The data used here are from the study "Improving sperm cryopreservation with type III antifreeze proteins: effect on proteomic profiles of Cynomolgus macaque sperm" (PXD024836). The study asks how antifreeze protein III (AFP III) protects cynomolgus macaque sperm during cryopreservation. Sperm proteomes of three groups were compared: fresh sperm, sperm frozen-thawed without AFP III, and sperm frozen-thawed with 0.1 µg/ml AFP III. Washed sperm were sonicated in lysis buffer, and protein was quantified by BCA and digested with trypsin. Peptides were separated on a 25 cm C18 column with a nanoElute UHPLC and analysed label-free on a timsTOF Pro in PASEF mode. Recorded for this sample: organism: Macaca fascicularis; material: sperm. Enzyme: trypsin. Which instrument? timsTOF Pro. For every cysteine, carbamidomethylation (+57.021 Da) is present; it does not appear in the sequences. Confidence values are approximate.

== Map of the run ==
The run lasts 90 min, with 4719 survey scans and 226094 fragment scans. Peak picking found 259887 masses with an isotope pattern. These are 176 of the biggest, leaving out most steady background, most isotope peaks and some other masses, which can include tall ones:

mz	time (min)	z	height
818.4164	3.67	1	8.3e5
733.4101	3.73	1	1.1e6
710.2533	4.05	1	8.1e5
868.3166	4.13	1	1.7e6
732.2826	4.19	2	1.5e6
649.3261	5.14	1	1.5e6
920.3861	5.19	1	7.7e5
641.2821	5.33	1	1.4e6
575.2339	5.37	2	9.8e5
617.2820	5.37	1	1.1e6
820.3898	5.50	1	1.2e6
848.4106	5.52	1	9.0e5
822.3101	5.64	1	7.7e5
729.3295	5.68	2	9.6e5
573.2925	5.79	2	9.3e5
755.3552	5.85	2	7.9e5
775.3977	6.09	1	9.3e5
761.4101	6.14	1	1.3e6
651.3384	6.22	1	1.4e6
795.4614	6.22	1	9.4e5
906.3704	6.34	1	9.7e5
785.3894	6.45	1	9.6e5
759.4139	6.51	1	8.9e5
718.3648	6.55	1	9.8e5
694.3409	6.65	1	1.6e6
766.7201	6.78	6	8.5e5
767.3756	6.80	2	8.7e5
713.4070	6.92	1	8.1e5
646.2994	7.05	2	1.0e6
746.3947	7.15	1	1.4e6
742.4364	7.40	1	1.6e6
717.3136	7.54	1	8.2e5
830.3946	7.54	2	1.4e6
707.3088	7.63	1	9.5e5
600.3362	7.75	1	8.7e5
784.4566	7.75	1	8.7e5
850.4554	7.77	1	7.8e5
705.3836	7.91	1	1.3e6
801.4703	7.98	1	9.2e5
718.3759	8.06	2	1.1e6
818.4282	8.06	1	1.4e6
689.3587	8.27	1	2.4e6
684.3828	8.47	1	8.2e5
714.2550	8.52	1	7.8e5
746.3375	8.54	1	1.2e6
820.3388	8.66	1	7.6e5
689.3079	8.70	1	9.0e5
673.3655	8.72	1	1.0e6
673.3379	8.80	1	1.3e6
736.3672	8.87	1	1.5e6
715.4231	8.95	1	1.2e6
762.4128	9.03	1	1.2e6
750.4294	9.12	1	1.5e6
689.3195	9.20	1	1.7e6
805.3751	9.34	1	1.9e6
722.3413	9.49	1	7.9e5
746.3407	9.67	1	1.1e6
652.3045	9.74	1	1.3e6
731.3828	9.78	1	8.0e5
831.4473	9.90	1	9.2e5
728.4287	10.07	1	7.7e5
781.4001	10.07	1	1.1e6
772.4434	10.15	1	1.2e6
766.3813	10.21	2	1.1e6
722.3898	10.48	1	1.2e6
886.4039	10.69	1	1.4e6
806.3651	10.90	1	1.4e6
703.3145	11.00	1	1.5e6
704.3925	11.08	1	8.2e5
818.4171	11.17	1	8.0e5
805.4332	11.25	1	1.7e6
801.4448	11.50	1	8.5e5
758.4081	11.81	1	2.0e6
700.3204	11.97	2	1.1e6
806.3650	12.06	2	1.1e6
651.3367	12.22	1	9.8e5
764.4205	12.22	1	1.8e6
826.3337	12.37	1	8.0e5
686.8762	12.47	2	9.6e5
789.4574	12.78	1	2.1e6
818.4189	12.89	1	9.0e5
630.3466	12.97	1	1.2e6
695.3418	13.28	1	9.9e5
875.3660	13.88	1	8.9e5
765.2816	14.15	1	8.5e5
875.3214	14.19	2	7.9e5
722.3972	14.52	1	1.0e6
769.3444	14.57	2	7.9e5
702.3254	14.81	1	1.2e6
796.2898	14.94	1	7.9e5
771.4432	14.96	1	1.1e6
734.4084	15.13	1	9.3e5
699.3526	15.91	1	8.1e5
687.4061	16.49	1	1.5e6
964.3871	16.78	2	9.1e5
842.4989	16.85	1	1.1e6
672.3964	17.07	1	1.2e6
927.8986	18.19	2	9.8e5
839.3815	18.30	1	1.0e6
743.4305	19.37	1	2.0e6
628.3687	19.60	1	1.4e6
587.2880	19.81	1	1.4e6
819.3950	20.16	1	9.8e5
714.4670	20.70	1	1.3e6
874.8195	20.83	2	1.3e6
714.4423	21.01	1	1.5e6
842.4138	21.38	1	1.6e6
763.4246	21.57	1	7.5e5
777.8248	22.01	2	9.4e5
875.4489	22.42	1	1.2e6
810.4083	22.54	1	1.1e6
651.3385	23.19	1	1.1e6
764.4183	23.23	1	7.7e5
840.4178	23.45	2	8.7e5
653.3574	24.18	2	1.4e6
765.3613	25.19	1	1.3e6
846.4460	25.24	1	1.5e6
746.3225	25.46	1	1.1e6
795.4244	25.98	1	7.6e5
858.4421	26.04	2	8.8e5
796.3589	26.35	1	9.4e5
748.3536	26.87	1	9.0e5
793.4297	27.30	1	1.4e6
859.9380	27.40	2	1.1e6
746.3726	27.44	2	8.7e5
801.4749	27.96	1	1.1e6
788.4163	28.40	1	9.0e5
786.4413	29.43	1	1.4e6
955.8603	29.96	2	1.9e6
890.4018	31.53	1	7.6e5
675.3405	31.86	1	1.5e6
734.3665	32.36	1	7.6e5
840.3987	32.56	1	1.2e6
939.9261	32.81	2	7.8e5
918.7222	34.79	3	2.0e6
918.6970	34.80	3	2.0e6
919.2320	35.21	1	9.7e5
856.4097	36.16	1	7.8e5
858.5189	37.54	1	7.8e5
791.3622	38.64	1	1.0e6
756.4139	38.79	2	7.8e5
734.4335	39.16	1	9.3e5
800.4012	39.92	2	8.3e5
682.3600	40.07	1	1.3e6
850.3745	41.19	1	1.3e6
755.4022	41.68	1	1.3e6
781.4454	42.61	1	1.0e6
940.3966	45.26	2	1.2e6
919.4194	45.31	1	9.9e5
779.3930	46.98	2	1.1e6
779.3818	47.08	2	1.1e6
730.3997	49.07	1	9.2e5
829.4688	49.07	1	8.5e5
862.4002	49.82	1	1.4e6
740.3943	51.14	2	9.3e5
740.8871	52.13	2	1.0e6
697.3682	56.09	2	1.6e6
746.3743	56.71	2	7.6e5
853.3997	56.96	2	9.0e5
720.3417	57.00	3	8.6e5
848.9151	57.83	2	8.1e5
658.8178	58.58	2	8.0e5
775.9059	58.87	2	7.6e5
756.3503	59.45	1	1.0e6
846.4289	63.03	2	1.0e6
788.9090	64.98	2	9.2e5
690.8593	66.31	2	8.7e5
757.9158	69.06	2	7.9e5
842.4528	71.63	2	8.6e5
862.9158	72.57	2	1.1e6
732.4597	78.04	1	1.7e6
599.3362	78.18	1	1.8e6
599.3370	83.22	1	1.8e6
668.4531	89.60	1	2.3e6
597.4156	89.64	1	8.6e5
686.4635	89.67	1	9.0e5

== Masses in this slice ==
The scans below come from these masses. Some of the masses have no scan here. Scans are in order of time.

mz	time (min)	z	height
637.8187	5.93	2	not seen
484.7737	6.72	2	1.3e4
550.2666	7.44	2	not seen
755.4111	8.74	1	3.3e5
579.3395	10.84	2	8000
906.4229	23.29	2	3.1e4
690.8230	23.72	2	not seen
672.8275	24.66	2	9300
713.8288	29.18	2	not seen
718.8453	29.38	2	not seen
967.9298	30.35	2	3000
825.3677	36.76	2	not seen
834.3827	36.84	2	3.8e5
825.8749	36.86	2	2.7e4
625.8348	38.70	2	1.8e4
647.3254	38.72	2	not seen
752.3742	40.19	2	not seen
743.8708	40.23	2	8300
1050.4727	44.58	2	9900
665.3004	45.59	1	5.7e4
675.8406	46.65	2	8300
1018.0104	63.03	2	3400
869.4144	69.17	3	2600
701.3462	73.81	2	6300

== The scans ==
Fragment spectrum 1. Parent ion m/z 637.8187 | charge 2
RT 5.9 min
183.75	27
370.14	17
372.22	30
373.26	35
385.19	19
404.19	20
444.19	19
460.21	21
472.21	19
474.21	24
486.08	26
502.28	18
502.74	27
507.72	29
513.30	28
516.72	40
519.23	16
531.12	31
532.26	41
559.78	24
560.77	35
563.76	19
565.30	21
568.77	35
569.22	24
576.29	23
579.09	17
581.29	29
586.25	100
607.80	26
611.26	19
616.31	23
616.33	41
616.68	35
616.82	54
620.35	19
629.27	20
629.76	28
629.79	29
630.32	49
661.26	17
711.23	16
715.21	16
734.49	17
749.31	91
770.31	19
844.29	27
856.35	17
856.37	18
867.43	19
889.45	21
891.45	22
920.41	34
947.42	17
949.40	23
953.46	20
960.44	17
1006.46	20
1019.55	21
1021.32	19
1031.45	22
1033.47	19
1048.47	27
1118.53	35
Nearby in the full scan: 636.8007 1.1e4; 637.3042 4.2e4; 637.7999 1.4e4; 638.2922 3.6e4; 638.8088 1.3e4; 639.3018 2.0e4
Putative IDs:
#1 ILQK[+43.0058]YNHCR (confidence 0.90)
Assignments: y3+ (472.21); y4-NH3+ (569.22); y8++ (581.29); y4+ (586.25); y5+ (749.31); y6+ (920.41); y7-NH3+ (1031.45); y7+ (1048.47)

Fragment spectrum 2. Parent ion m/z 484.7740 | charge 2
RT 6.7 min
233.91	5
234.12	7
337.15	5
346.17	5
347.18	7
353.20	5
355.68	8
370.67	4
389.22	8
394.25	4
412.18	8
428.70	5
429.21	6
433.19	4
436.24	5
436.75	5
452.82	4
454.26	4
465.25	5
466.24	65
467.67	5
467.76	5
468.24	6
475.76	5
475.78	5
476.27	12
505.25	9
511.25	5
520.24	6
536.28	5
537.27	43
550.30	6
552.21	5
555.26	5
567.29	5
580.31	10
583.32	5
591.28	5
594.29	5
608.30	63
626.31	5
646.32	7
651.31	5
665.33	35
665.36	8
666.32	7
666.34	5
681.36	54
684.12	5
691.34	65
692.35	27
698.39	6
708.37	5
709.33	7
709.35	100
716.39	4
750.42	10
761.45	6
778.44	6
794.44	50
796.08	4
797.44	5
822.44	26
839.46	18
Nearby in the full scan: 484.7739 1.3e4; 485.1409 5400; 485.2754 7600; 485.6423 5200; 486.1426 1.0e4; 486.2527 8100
Putative IDs:
#1 PRPDAATIK (confidence 0.95)
Assignments: b7-H2O++ (346.17); y8++ (436.24); b4+ (466.24); prec-H2O++ (475.76); prec-NH3++ (476.27); b5-NH3+ (520.24); b5+ (537.27); b6-NH3+ (591.28); b6+ (608.30); a7+ (681.36); b7-H2O+ (691.34); b7+ (709.35); b8+ (822.44)

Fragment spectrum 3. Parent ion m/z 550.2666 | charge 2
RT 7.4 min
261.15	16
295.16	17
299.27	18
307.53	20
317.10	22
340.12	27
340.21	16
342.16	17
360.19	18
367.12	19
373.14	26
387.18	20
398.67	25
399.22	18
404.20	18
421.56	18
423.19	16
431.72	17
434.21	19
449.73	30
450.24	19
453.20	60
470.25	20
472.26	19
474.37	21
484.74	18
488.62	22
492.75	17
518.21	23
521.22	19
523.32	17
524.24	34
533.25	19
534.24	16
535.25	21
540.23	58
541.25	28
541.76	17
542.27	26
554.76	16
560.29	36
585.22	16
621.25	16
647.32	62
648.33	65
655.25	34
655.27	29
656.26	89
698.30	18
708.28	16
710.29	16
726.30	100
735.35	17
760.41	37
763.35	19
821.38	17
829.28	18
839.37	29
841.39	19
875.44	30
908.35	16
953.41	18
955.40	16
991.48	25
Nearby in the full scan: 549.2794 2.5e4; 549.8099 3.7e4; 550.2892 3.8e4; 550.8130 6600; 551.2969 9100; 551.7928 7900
Putative IDs:
#1 DSHLSDALNK (confidence 0.99)
Assignments: y2+ (261.15); b3+ (340.12); internal LSDA (387.18); b4+ (453.20); y9++ (492.75); b5+ (540.23); prec-H2O++ (541.25); y5+ (560.29); y6+ (647.32); b6+ (655.25); a7+ (698.30); b7-H2O+ (708.28); b7+ (726.30); y7+ (760.41); b8-H2O+ (821.38); b8+ (839.37); b9+ (953.41)

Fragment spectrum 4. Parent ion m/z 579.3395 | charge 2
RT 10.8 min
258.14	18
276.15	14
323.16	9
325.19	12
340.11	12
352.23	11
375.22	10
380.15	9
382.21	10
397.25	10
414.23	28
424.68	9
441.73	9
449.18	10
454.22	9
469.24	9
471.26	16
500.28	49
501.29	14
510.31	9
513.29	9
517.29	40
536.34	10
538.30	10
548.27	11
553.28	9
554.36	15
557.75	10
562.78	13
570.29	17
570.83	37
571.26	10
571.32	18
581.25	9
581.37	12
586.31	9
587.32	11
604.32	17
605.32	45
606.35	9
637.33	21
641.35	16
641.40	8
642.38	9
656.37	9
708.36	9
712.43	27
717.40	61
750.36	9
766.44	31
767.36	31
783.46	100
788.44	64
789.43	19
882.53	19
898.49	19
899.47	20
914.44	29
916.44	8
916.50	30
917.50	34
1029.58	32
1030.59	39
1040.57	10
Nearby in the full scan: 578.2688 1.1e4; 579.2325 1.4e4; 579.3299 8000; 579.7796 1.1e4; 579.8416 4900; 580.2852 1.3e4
Putative IDs:
#1 KLQALSAAVEK (confidence 0.99)
Assignments: y2-H2O+ (258.14); y2+ (276.15); b3-H2O+ (352.23); y3+ (375.22); y5+ (517.29); b5+ (554.36); prec-NH3++ (570.83); y6-H2O+ (586.31); y6+ (604.32); b6+ (641.40); b7+ (712.43); y7+ (717.40); b8-NH3+ (766.44); b8+ (783.46); y8+ (788.44); b9+ (882.53); y9-H2O+ (898.49); y9-NH3+ (899.47); y9+ (916.50); y9+ 13C (917.50); y10+ (1029.58)

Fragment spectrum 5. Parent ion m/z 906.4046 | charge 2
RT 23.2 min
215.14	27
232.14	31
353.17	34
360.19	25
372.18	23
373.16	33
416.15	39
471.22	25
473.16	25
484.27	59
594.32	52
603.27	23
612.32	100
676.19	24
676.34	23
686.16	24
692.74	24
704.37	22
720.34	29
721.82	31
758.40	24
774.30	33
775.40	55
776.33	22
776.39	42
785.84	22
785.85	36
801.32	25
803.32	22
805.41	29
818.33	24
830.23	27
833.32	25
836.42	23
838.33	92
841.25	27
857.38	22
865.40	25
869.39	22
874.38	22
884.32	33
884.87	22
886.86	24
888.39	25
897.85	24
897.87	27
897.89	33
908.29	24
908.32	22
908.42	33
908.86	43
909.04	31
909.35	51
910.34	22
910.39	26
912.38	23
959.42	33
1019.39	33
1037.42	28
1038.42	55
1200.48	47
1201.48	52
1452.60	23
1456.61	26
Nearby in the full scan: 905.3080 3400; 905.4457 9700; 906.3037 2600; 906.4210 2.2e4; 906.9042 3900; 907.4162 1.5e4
Putative IDs:
#1 ELQLQYQASM[+15.9949]DEQGR (confidence 0.90)
Assignments: y2+ (232.14); b3-H2O+ (353.17); y3+ (360.19); y4-H2O+ (471.22); b4+ (484.27); b5-H2O+ (594.32); b5+ (612.32); y13-H2O++ (776.33); y7+ (838.33); prec-NH3++ (897.89); y9+ (1037.42); y10+ (1200.48); y10+ 13C (1201.48); b12+ (1452.60)

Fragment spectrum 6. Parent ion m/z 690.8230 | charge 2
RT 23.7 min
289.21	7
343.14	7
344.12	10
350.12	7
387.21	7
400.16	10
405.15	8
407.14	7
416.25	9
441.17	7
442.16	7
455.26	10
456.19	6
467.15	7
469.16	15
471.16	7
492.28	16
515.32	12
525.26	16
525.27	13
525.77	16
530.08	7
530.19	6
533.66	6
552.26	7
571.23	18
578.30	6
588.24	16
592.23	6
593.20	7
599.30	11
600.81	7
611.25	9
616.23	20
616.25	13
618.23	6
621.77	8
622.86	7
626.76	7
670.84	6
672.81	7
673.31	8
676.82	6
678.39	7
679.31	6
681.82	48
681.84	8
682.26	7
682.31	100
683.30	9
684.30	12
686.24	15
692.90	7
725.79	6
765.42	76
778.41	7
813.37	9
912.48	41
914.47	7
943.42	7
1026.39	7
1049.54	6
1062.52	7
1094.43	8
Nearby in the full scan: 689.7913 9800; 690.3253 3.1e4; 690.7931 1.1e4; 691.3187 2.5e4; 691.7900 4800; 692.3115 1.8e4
Putative IDs:
#1 ESDHFSYVQLR (confidence 0.99)
Assignments: y3+ (416.25); a4+ (441.17); b4+ (469.16); y4+ (515.32); y8++ (525.27); y8++ 13C (525.77); a5+ (588.24); b5+ (616.23); y5+ (678.39); prec-H2O++ (681.82); prec-NH3++ (682.31); y6+ (765.42); y7+ (912.48); y8+ (1049.54)

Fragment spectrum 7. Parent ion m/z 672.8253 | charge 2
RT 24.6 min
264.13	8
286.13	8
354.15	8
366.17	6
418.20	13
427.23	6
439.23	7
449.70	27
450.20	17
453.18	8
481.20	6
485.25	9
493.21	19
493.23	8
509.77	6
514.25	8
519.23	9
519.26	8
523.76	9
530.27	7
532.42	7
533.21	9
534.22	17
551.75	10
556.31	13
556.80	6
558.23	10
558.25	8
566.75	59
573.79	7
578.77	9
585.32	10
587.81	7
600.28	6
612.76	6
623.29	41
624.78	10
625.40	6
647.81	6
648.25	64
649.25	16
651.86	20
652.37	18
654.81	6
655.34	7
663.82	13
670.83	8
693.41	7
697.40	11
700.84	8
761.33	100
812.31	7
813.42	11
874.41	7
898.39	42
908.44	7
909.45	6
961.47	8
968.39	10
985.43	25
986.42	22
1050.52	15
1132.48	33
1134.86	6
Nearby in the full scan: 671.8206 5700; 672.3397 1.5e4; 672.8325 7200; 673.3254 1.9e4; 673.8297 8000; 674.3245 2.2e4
Putative IDs:
#1 MGKGIPLDDQDR (confidence 0.90)
Assignments: y3+ (418.20); b10-H2O++ (519.26); y5+ (648.25); prec-H2O++ (663.82); b7+ (697.40); y6+ (761.33); b9-H2O+ (909.45)

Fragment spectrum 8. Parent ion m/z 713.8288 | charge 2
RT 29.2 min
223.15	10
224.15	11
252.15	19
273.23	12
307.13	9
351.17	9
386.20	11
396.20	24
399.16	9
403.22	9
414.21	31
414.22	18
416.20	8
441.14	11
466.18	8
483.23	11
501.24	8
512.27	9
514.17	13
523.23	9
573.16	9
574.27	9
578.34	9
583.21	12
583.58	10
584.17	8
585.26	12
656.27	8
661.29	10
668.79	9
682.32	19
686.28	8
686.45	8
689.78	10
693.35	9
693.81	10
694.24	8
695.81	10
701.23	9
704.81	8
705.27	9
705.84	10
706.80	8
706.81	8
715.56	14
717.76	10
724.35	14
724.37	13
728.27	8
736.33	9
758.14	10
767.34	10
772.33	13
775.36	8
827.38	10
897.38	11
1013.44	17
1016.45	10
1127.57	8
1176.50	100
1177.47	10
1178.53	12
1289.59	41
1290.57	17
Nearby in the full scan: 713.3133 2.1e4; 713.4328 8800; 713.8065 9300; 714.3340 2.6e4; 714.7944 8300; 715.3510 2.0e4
Putative IDs:
#1 HIYSSDSSFEVR (confidence 0.85)
Assignments: a2+ (223.15); y3-NH3+ (386.20); b3-H2O+ (396.20); b3+ (414.22); b4-H2O+ (483.23); b4+ (501.24); y6+ (724.37); b7-H2O+ (772.33); y9+ (1013.44); y10+ (1176.50); y11+ (1289.59)

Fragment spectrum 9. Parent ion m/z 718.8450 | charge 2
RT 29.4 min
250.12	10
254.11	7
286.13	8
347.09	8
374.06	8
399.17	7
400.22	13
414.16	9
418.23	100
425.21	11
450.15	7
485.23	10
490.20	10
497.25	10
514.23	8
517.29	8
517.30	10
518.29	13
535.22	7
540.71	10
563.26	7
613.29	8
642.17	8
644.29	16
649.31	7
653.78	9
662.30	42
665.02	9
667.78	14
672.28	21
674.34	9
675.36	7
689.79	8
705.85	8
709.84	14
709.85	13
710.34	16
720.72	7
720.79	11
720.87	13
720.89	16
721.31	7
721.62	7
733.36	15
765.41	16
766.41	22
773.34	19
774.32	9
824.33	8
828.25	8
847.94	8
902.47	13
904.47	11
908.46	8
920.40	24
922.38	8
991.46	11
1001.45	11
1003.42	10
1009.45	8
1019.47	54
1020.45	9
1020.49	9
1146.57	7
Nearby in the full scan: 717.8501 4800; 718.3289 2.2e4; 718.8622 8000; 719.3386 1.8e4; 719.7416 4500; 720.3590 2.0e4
Putative IDs:
#1 LCNFHTFVPSSK (confidence 0.99)
Assignments: internal NFH (399.17); y4-H2O+ (400.22); y4+ (418.23); y5+ (517.30); b4+ (535.22); a5+ (644.29); y11-NH3++ (653.78); y11++ (662.30); b5+ (672.28); prec-H2O++ (709.85); prec-NH3++ (710.34); y7+ (765.41); b6+ (773.34); y8+ (902.47); b7+ (920.40); b8-H2O+ (1001.45); b8+ (1019.47)

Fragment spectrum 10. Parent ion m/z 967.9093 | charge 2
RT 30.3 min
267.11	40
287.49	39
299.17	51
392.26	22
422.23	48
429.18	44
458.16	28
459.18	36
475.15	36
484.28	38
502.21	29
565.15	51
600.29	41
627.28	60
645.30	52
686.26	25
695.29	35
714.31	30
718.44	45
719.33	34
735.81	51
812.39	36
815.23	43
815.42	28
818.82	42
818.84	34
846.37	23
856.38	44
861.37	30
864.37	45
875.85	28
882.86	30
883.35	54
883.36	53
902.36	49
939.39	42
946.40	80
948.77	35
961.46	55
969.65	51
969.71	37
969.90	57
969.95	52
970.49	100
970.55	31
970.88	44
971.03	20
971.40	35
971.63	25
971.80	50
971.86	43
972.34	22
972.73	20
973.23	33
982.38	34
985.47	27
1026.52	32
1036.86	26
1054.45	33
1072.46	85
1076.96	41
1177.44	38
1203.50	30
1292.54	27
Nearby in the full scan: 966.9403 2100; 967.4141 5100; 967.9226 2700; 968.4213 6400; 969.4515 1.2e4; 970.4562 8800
Putative IDs:
#1 GIQCSVSMSEHEANTER (confidence 0.90)
Assignments: b3+ (299.17); b6-H2O+ (627.28); b6+ (645.30); b7-H2O+ (714.31); y6+ (719.33); y14++ (818.84); y7+ (856.38); y15++ (882.86); y15++ 13C (883.36); y9-H2O+ (1054.45); y9+ (1072.46); y10+ (1203.50)

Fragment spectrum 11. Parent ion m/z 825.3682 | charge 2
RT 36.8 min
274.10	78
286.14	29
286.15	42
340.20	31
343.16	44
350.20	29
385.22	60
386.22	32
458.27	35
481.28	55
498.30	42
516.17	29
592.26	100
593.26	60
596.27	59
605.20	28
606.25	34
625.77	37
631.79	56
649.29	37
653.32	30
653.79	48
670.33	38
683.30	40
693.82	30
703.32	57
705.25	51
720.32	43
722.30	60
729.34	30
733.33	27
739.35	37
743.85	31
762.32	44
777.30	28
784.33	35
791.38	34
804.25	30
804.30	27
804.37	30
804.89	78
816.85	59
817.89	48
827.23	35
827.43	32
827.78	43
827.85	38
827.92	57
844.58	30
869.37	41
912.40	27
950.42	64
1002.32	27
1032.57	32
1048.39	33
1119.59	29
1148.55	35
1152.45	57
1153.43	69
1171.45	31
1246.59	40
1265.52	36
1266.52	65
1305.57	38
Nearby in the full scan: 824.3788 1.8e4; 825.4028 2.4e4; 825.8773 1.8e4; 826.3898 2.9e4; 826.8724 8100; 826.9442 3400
Putative IDs:
#1 WVVIGDE[-18.0106]NYGEGSSR (confidence 0.35)
#2 WVVIGD[-18.0106]ENYGEGSSR (confidence 0.05)
The doubt is over which residue is modified.
Assignments (top candidate): b2+ (286.15); b3+ (385.22); b4+ (498.30); y6+ (592.26); prec-NH3++ (816.85); y8+ (869.37); y11+ (1152.45); y12+ (1265.52)

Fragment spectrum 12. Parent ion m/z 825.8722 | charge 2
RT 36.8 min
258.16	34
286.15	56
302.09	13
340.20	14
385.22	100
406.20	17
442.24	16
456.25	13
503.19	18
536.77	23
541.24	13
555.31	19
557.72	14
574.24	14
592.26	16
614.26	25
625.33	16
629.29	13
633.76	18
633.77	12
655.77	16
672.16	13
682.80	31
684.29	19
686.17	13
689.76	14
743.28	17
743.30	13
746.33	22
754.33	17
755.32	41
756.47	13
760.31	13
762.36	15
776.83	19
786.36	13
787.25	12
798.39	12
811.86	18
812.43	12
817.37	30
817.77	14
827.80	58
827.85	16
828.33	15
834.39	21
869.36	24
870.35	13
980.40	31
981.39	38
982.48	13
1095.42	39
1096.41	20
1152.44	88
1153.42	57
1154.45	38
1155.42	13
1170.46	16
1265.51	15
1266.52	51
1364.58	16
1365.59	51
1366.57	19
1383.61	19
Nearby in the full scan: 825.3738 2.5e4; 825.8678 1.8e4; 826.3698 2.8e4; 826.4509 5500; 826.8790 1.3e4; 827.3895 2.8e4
Putative IDs: unidentified

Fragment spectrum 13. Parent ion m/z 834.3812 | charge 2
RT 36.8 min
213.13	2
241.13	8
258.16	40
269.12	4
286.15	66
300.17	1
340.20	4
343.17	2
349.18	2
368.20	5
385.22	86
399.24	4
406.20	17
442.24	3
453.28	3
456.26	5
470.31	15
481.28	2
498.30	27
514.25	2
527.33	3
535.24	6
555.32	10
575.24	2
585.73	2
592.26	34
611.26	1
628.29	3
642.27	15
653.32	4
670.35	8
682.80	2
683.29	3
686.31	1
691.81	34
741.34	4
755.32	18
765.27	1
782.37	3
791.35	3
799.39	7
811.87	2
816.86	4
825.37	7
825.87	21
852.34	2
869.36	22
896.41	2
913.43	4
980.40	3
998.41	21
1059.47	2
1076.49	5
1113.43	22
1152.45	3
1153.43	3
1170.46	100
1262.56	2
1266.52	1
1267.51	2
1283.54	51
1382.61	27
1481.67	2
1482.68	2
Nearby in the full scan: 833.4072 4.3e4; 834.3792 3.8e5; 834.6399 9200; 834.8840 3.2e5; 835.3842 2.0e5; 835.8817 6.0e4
Putative IDs:
#1 WVVIGDENYGEGSSR (confidence 0.99)
Assignments: a2+ (258.16); b2+ (286.15); y3+ (349.18); b3+ (385.22); y4+ (406.20); a4+ (470.31); b4+ (498.30); a5+ (527.33); y5+ (535.24); b5+ (555.32); y11++ (585.73); y6+ (592.26); y12++ (642.27); b6+ (670.35); y13-H2O++ (682.80); y13-NH3++ (683.29); y13++ (691.81); y14++ (741.34); y7+ (755.32); b7+ (799.39); prec-H2O++ (825.37); prec-NH3++ (825.87); y8-NH3+ (852.34); y8+ (869.36); b8-NH3+ (896.41); b8+ (913.43); y9-H2O+ (980.40); y9+ (998.41); b9-NH3+ (1059.47); b9+ (1076.49); y10+ (1113.43); y11-H2O+ (1152.45); y11-NH3+ (1153.43); y11+ (1170.46); b11+ (1262.56); y12-NH3+ (1266.52); y12+ (1283.54); y13+ (1382.61); y14+ (1481.67); y14+ 13C (1482.68)

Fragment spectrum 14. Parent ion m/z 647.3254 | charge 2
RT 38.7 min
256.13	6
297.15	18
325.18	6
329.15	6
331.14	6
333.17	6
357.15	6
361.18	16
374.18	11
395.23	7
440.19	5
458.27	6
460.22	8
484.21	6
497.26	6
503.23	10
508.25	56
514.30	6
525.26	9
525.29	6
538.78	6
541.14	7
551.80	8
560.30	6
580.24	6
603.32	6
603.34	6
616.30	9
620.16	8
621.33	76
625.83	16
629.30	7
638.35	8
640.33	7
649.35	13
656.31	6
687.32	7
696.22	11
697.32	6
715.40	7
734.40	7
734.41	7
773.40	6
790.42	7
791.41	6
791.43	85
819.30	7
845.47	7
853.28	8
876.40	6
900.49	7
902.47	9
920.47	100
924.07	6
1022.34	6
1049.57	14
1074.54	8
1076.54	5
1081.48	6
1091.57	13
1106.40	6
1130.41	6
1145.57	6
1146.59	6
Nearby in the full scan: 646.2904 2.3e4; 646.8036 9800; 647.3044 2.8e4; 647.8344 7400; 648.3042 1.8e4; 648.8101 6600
Putative IDs:
#1 MAK[+43.0058]EGLLFEGR (confidence 0.90)
Assignments: b3-NH3+ (357.15); y3+ (361.18); b3+ (374.18); b4+ (503.23); y4+ (508.25); y5-H2O+ (603.32); y5+ (621.33); b6-NH3+ (656.31); y6+ (734.41); y7+ (791.43); y8-H2O+ (902.47); y8+ (920.47); y9-NH3+ (1074.54); y9+ (1091.57); y10-NH3+ (1145.57)

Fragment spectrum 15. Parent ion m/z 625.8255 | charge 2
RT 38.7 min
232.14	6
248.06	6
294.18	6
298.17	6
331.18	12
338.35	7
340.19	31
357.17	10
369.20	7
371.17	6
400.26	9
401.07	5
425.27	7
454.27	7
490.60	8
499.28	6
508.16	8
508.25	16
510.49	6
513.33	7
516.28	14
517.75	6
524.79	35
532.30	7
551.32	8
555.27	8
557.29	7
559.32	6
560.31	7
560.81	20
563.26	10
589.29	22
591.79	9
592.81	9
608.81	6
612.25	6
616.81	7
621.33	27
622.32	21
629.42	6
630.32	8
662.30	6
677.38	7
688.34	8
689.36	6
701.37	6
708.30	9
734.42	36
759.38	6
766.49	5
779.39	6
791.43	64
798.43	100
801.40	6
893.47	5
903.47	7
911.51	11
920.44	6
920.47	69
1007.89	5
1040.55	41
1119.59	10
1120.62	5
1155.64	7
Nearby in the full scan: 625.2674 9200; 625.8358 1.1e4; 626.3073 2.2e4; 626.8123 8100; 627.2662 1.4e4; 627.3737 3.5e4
Relative to scan 14, this peptide measures about 43.00 Da lighter. Recurring here: scan 14's y4+, y5+, y6+, y7+ and y8+. Shifted by that mass: scan 14's b3+ to 331.18.
Putative IDs:
#1 MAKEGLLFEGR (confidence 0.99)
Assignments: y2+ (232.14); b3+ (331.18); y4+ (508.25); y9-NH3++ (516.28); y9++ (524.79); y10++ (560.31); prec-H2O++ (616.81); y5+ (621.33); b6+ (630.32); y6+ (734.42); y7+ (791.43); y8+ (920.47); y10+ (1119.59)

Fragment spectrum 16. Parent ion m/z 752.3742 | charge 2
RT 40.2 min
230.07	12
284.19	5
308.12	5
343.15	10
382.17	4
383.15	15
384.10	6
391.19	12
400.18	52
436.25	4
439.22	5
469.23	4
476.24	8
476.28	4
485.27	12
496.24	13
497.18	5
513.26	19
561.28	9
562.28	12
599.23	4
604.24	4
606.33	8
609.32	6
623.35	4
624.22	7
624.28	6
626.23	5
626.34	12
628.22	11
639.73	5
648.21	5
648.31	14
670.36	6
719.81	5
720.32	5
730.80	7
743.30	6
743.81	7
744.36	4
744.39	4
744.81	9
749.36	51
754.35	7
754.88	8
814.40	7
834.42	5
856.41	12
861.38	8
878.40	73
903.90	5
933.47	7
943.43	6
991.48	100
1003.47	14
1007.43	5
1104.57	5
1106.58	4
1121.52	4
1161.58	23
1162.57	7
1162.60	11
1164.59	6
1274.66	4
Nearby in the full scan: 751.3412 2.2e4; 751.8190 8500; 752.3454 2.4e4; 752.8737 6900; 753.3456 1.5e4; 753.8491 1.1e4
Putative IDs:
#1 DNLGIIETSGDIEK (confidence 0.99)
Assignments: b2+ (230.07); internal LGI (284.19); b3+ (343.15); b4-H2O+ (382.17); b4-NH3+ (383.15); b4+ (400.18); a5+ (485.27); b5-NH3+ (496.24); b5+ (513.26); y5+ (561.28); b6-NH3+ (609.32); b6+ (626.34); y6+ (648.31); y7+ (749.36); y8+ (878.40); y9+ (991.48); y10+ (1104.57); y11+ (1161.58)

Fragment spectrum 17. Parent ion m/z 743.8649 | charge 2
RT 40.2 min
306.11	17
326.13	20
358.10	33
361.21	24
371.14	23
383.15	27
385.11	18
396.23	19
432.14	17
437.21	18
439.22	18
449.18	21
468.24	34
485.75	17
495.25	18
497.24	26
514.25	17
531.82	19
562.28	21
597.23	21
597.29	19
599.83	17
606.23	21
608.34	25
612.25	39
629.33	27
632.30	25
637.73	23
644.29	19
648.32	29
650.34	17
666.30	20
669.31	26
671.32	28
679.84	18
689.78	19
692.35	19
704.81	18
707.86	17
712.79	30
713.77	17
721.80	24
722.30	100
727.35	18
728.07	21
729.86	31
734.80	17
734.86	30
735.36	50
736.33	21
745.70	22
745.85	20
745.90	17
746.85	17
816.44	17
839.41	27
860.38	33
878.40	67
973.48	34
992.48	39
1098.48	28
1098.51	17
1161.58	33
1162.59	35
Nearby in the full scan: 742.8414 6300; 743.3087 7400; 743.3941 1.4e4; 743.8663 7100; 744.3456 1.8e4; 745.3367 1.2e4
Putative IDs:
#1 DN[-17.0265]LGIIETSGDIEK (confidence 0.25)
Assignments: b3+ (326.13); b4+ (383.15); y12-NH3++ (629.33); y6+ (648.32); prec-H2O++ (734.86); prec-H2O++ 13C (735.36); b8+ (839.41); y8-H2O+ (860.38); y8+ (878.40); y9-H2O+ (973.48); b11+ (1098.48); y11+ (1161.58); y11+ 13C (1162.59)

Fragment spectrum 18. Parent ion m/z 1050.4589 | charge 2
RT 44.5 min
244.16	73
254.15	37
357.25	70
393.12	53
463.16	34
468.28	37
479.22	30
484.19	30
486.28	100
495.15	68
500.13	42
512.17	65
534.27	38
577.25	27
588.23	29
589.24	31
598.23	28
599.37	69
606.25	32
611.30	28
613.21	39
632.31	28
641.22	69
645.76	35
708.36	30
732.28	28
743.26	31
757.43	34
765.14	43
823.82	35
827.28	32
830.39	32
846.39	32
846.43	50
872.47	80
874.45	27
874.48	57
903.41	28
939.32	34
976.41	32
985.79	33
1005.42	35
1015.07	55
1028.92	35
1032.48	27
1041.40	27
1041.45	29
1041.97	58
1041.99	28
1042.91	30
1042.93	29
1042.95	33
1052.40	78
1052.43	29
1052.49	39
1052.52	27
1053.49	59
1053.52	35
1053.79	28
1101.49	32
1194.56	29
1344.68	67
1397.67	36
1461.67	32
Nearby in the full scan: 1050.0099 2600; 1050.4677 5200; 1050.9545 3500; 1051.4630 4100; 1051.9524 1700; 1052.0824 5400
Putative IDs:
#1 CSYTEDAQCIDGTIEIPK (confidence 0.99)
Assignments: y2+ (244.16); y3+ (357.25); b3-H2O+ (393.12); y4-H2O+ (468.28); y4+ (486.28); b4+ (512.17); y5+ (599.37); b5+ (641.22); y7+ (757.43); b7+ (827.28); y8+ (872.47); prec-H2O++ (1041.45); prec-NH3++ (1041.97); y12+ (1344.68)

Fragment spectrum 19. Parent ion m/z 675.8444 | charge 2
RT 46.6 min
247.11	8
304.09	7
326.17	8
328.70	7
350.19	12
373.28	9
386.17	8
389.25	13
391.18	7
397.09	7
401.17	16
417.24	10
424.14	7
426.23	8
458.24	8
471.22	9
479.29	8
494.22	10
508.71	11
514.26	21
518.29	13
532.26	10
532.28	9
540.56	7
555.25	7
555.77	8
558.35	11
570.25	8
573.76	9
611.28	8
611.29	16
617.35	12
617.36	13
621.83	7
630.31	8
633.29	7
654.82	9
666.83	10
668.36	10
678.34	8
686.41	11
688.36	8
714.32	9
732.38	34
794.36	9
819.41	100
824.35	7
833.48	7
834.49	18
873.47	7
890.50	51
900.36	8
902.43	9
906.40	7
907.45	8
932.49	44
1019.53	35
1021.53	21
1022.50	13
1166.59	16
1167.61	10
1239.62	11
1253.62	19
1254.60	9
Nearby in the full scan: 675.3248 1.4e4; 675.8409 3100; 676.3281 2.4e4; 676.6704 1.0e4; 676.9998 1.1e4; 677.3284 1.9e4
Putative IDs:
#1 PSFSISDVETIR (confidence 0.99)
Assignments: y3+ (389.25); b4-H2O+ (401.17); y8-NH3++ (458.24); b5-H2O+ (514.26); y4+ (518.29); b5+ (532.28); y5+ (617.36); prec-H2O++ (666.83); y6+ (732.38); y7+ (819.41); y8+ (932.49); y9+ (1019.53); y10+ (1166.59); y11+ (1253.62)

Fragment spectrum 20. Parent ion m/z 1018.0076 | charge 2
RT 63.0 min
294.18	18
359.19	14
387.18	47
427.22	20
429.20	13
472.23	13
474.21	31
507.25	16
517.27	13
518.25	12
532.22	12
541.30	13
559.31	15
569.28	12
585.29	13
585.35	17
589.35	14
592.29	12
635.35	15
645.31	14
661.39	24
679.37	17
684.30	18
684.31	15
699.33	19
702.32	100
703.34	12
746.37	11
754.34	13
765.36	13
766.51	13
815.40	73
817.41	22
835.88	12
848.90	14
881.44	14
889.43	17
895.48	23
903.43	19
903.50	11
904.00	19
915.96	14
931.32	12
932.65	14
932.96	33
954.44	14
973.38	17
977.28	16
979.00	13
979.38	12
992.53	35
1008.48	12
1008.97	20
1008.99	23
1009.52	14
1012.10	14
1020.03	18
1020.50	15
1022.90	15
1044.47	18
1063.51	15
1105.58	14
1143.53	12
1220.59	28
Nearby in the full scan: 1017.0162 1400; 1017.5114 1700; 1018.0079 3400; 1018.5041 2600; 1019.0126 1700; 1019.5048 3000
Putative IDs:
#1 AVSESLDIDNPSFASIIEK (confidence 0.90)
Assignments: a4+ (359.19); b4+ (387.18); b5+ (474.21); b6-H2O+ (569.28); y5+ (589.35); b7-H2O+ (684.31); b7+ (702.32); b8+ (815.40); y16++ (889.43); y17++ (932.96); prec-H2O++ (1008.99); b10+ (1044.47); y10+ (1105.58); y11+ (1220.59)

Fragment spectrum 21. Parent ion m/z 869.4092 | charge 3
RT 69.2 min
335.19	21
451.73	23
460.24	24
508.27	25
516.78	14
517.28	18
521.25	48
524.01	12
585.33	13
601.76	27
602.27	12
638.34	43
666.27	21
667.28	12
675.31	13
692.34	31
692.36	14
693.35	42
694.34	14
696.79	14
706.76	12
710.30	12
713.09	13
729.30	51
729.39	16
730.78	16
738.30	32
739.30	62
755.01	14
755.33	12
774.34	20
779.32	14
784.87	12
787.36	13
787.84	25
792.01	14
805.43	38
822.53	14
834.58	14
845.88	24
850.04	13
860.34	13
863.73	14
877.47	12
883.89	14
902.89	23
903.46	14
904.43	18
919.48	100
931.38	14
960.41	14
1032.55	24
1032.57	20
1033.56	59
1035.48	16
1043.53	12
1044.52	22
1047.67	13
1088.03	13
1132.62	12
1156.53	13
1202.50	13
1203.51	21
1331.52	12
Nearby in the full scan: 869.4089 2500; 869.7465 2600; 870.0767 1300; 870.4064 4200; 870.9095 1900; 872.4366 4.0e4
Putative IDs:
#1 EGNDLYHEMIESGVINLK[+43.0058]DATSK (confidence 0.35)
Assignments: y3+ (335.19); y8-NH3++ (451.73); y8++ (460.24); y9-NH3++ (508.27); y9++ (516.78); y9++ 13C (517.28); y5+ (521.25); b10++ (601.76); y12++ (638.34); b11++ (666.27); y6+ (692.36); y13-NH3++ (694.34); b13-H2O++ (729.30); b13++ (738.30); b14-NH3++ (779.32); b14++ (787.84); y7+ (805.43); prec-NH3+++ (863.73); y8+ (919.48); y9+ (1032.57); b10+ (1202.50); b11+ (1331.52)

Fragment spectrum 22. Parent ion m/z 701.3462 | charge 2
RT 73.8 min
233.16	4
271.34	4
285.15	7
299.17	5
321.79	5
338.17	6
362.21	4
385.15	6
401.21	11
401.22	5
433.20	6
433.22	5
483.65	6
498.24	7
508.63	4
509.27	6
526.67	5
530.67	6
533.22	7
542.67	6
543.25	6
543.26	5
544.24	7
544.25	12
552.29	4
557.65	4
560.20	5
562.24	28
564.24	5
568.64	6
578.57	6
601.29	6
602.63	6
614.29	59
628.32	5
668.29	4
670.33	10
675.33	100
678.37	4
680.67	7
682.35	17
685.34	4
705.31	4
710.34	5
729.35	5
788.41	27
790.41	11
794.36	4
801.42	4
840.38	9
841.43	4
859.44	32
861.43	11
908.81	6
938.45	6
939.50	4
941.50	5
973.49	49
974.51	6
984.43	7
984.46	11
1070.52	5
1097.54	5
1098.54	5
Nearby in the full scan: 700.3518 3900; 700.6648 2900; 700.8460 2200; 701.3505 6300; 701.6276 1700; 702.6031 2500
Putative IDs:
#1 [-17.0265]-QGFINAIIEEER (confidence 0.99)
Assignments: y3+ (433.20); b5+ (543.26); y4-H2O+ (544.24); y4+ (562.24); b6+ (614.29); y5+ (675.33); b7-NH3+ (710.34); y6+ (788.41); y7-H2O+ (841.43); y7+ (859.44); y8+ (973.49); b10+ (1098.54)

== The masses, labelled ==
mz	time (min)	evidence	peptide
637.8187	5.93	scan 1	ILQK[+43.0058]YNHCR
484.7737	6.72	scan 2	PRPDAATIK
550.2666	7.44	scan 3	DSHLSDALNK
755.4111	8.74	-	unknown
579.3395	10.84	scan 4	KLQALSAAVEK
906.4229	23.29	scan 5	ELQLQYQASM[+15.9949]DEQGR
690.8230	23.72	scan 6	ESDHFSYVQLR
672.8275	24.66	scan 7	MGKGIPLDDQDR
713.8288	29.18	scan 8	HIYSSDSSFEVR
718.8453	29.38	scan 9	LCNFHTFVPSSK
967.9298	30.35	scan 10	GIQCSVSMSEHEANTER
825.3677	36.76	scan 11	WVVIGDE[-18.0106]NYGEGSSR (only a guess)
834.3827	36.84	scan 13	WVVIGDENYGEGSSR
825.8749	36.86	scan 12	unknown
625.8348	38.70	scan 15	MAKEGLLFEGR
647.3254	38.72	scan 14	MAK[+43.0058]EGLLFEGR
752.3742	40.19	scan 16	DNLGIIETSGDIEK
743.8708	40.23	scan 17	DN[-17.0265]LGIIETSGDIEK (only a guess)
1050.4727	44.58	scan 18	CSYTEDAQCIDGTIEIPK
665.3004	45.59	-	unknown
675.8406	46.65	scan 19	PSFSISDVETIR
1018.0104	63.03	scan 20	AVSESLDIDNPSFASIIEK
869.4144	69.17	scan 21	EGNDLYHEMIESGVINLK[+43.0058]DATSK (only a guess)
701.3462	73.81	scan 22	[-17.0265]-QGFINAIIEEER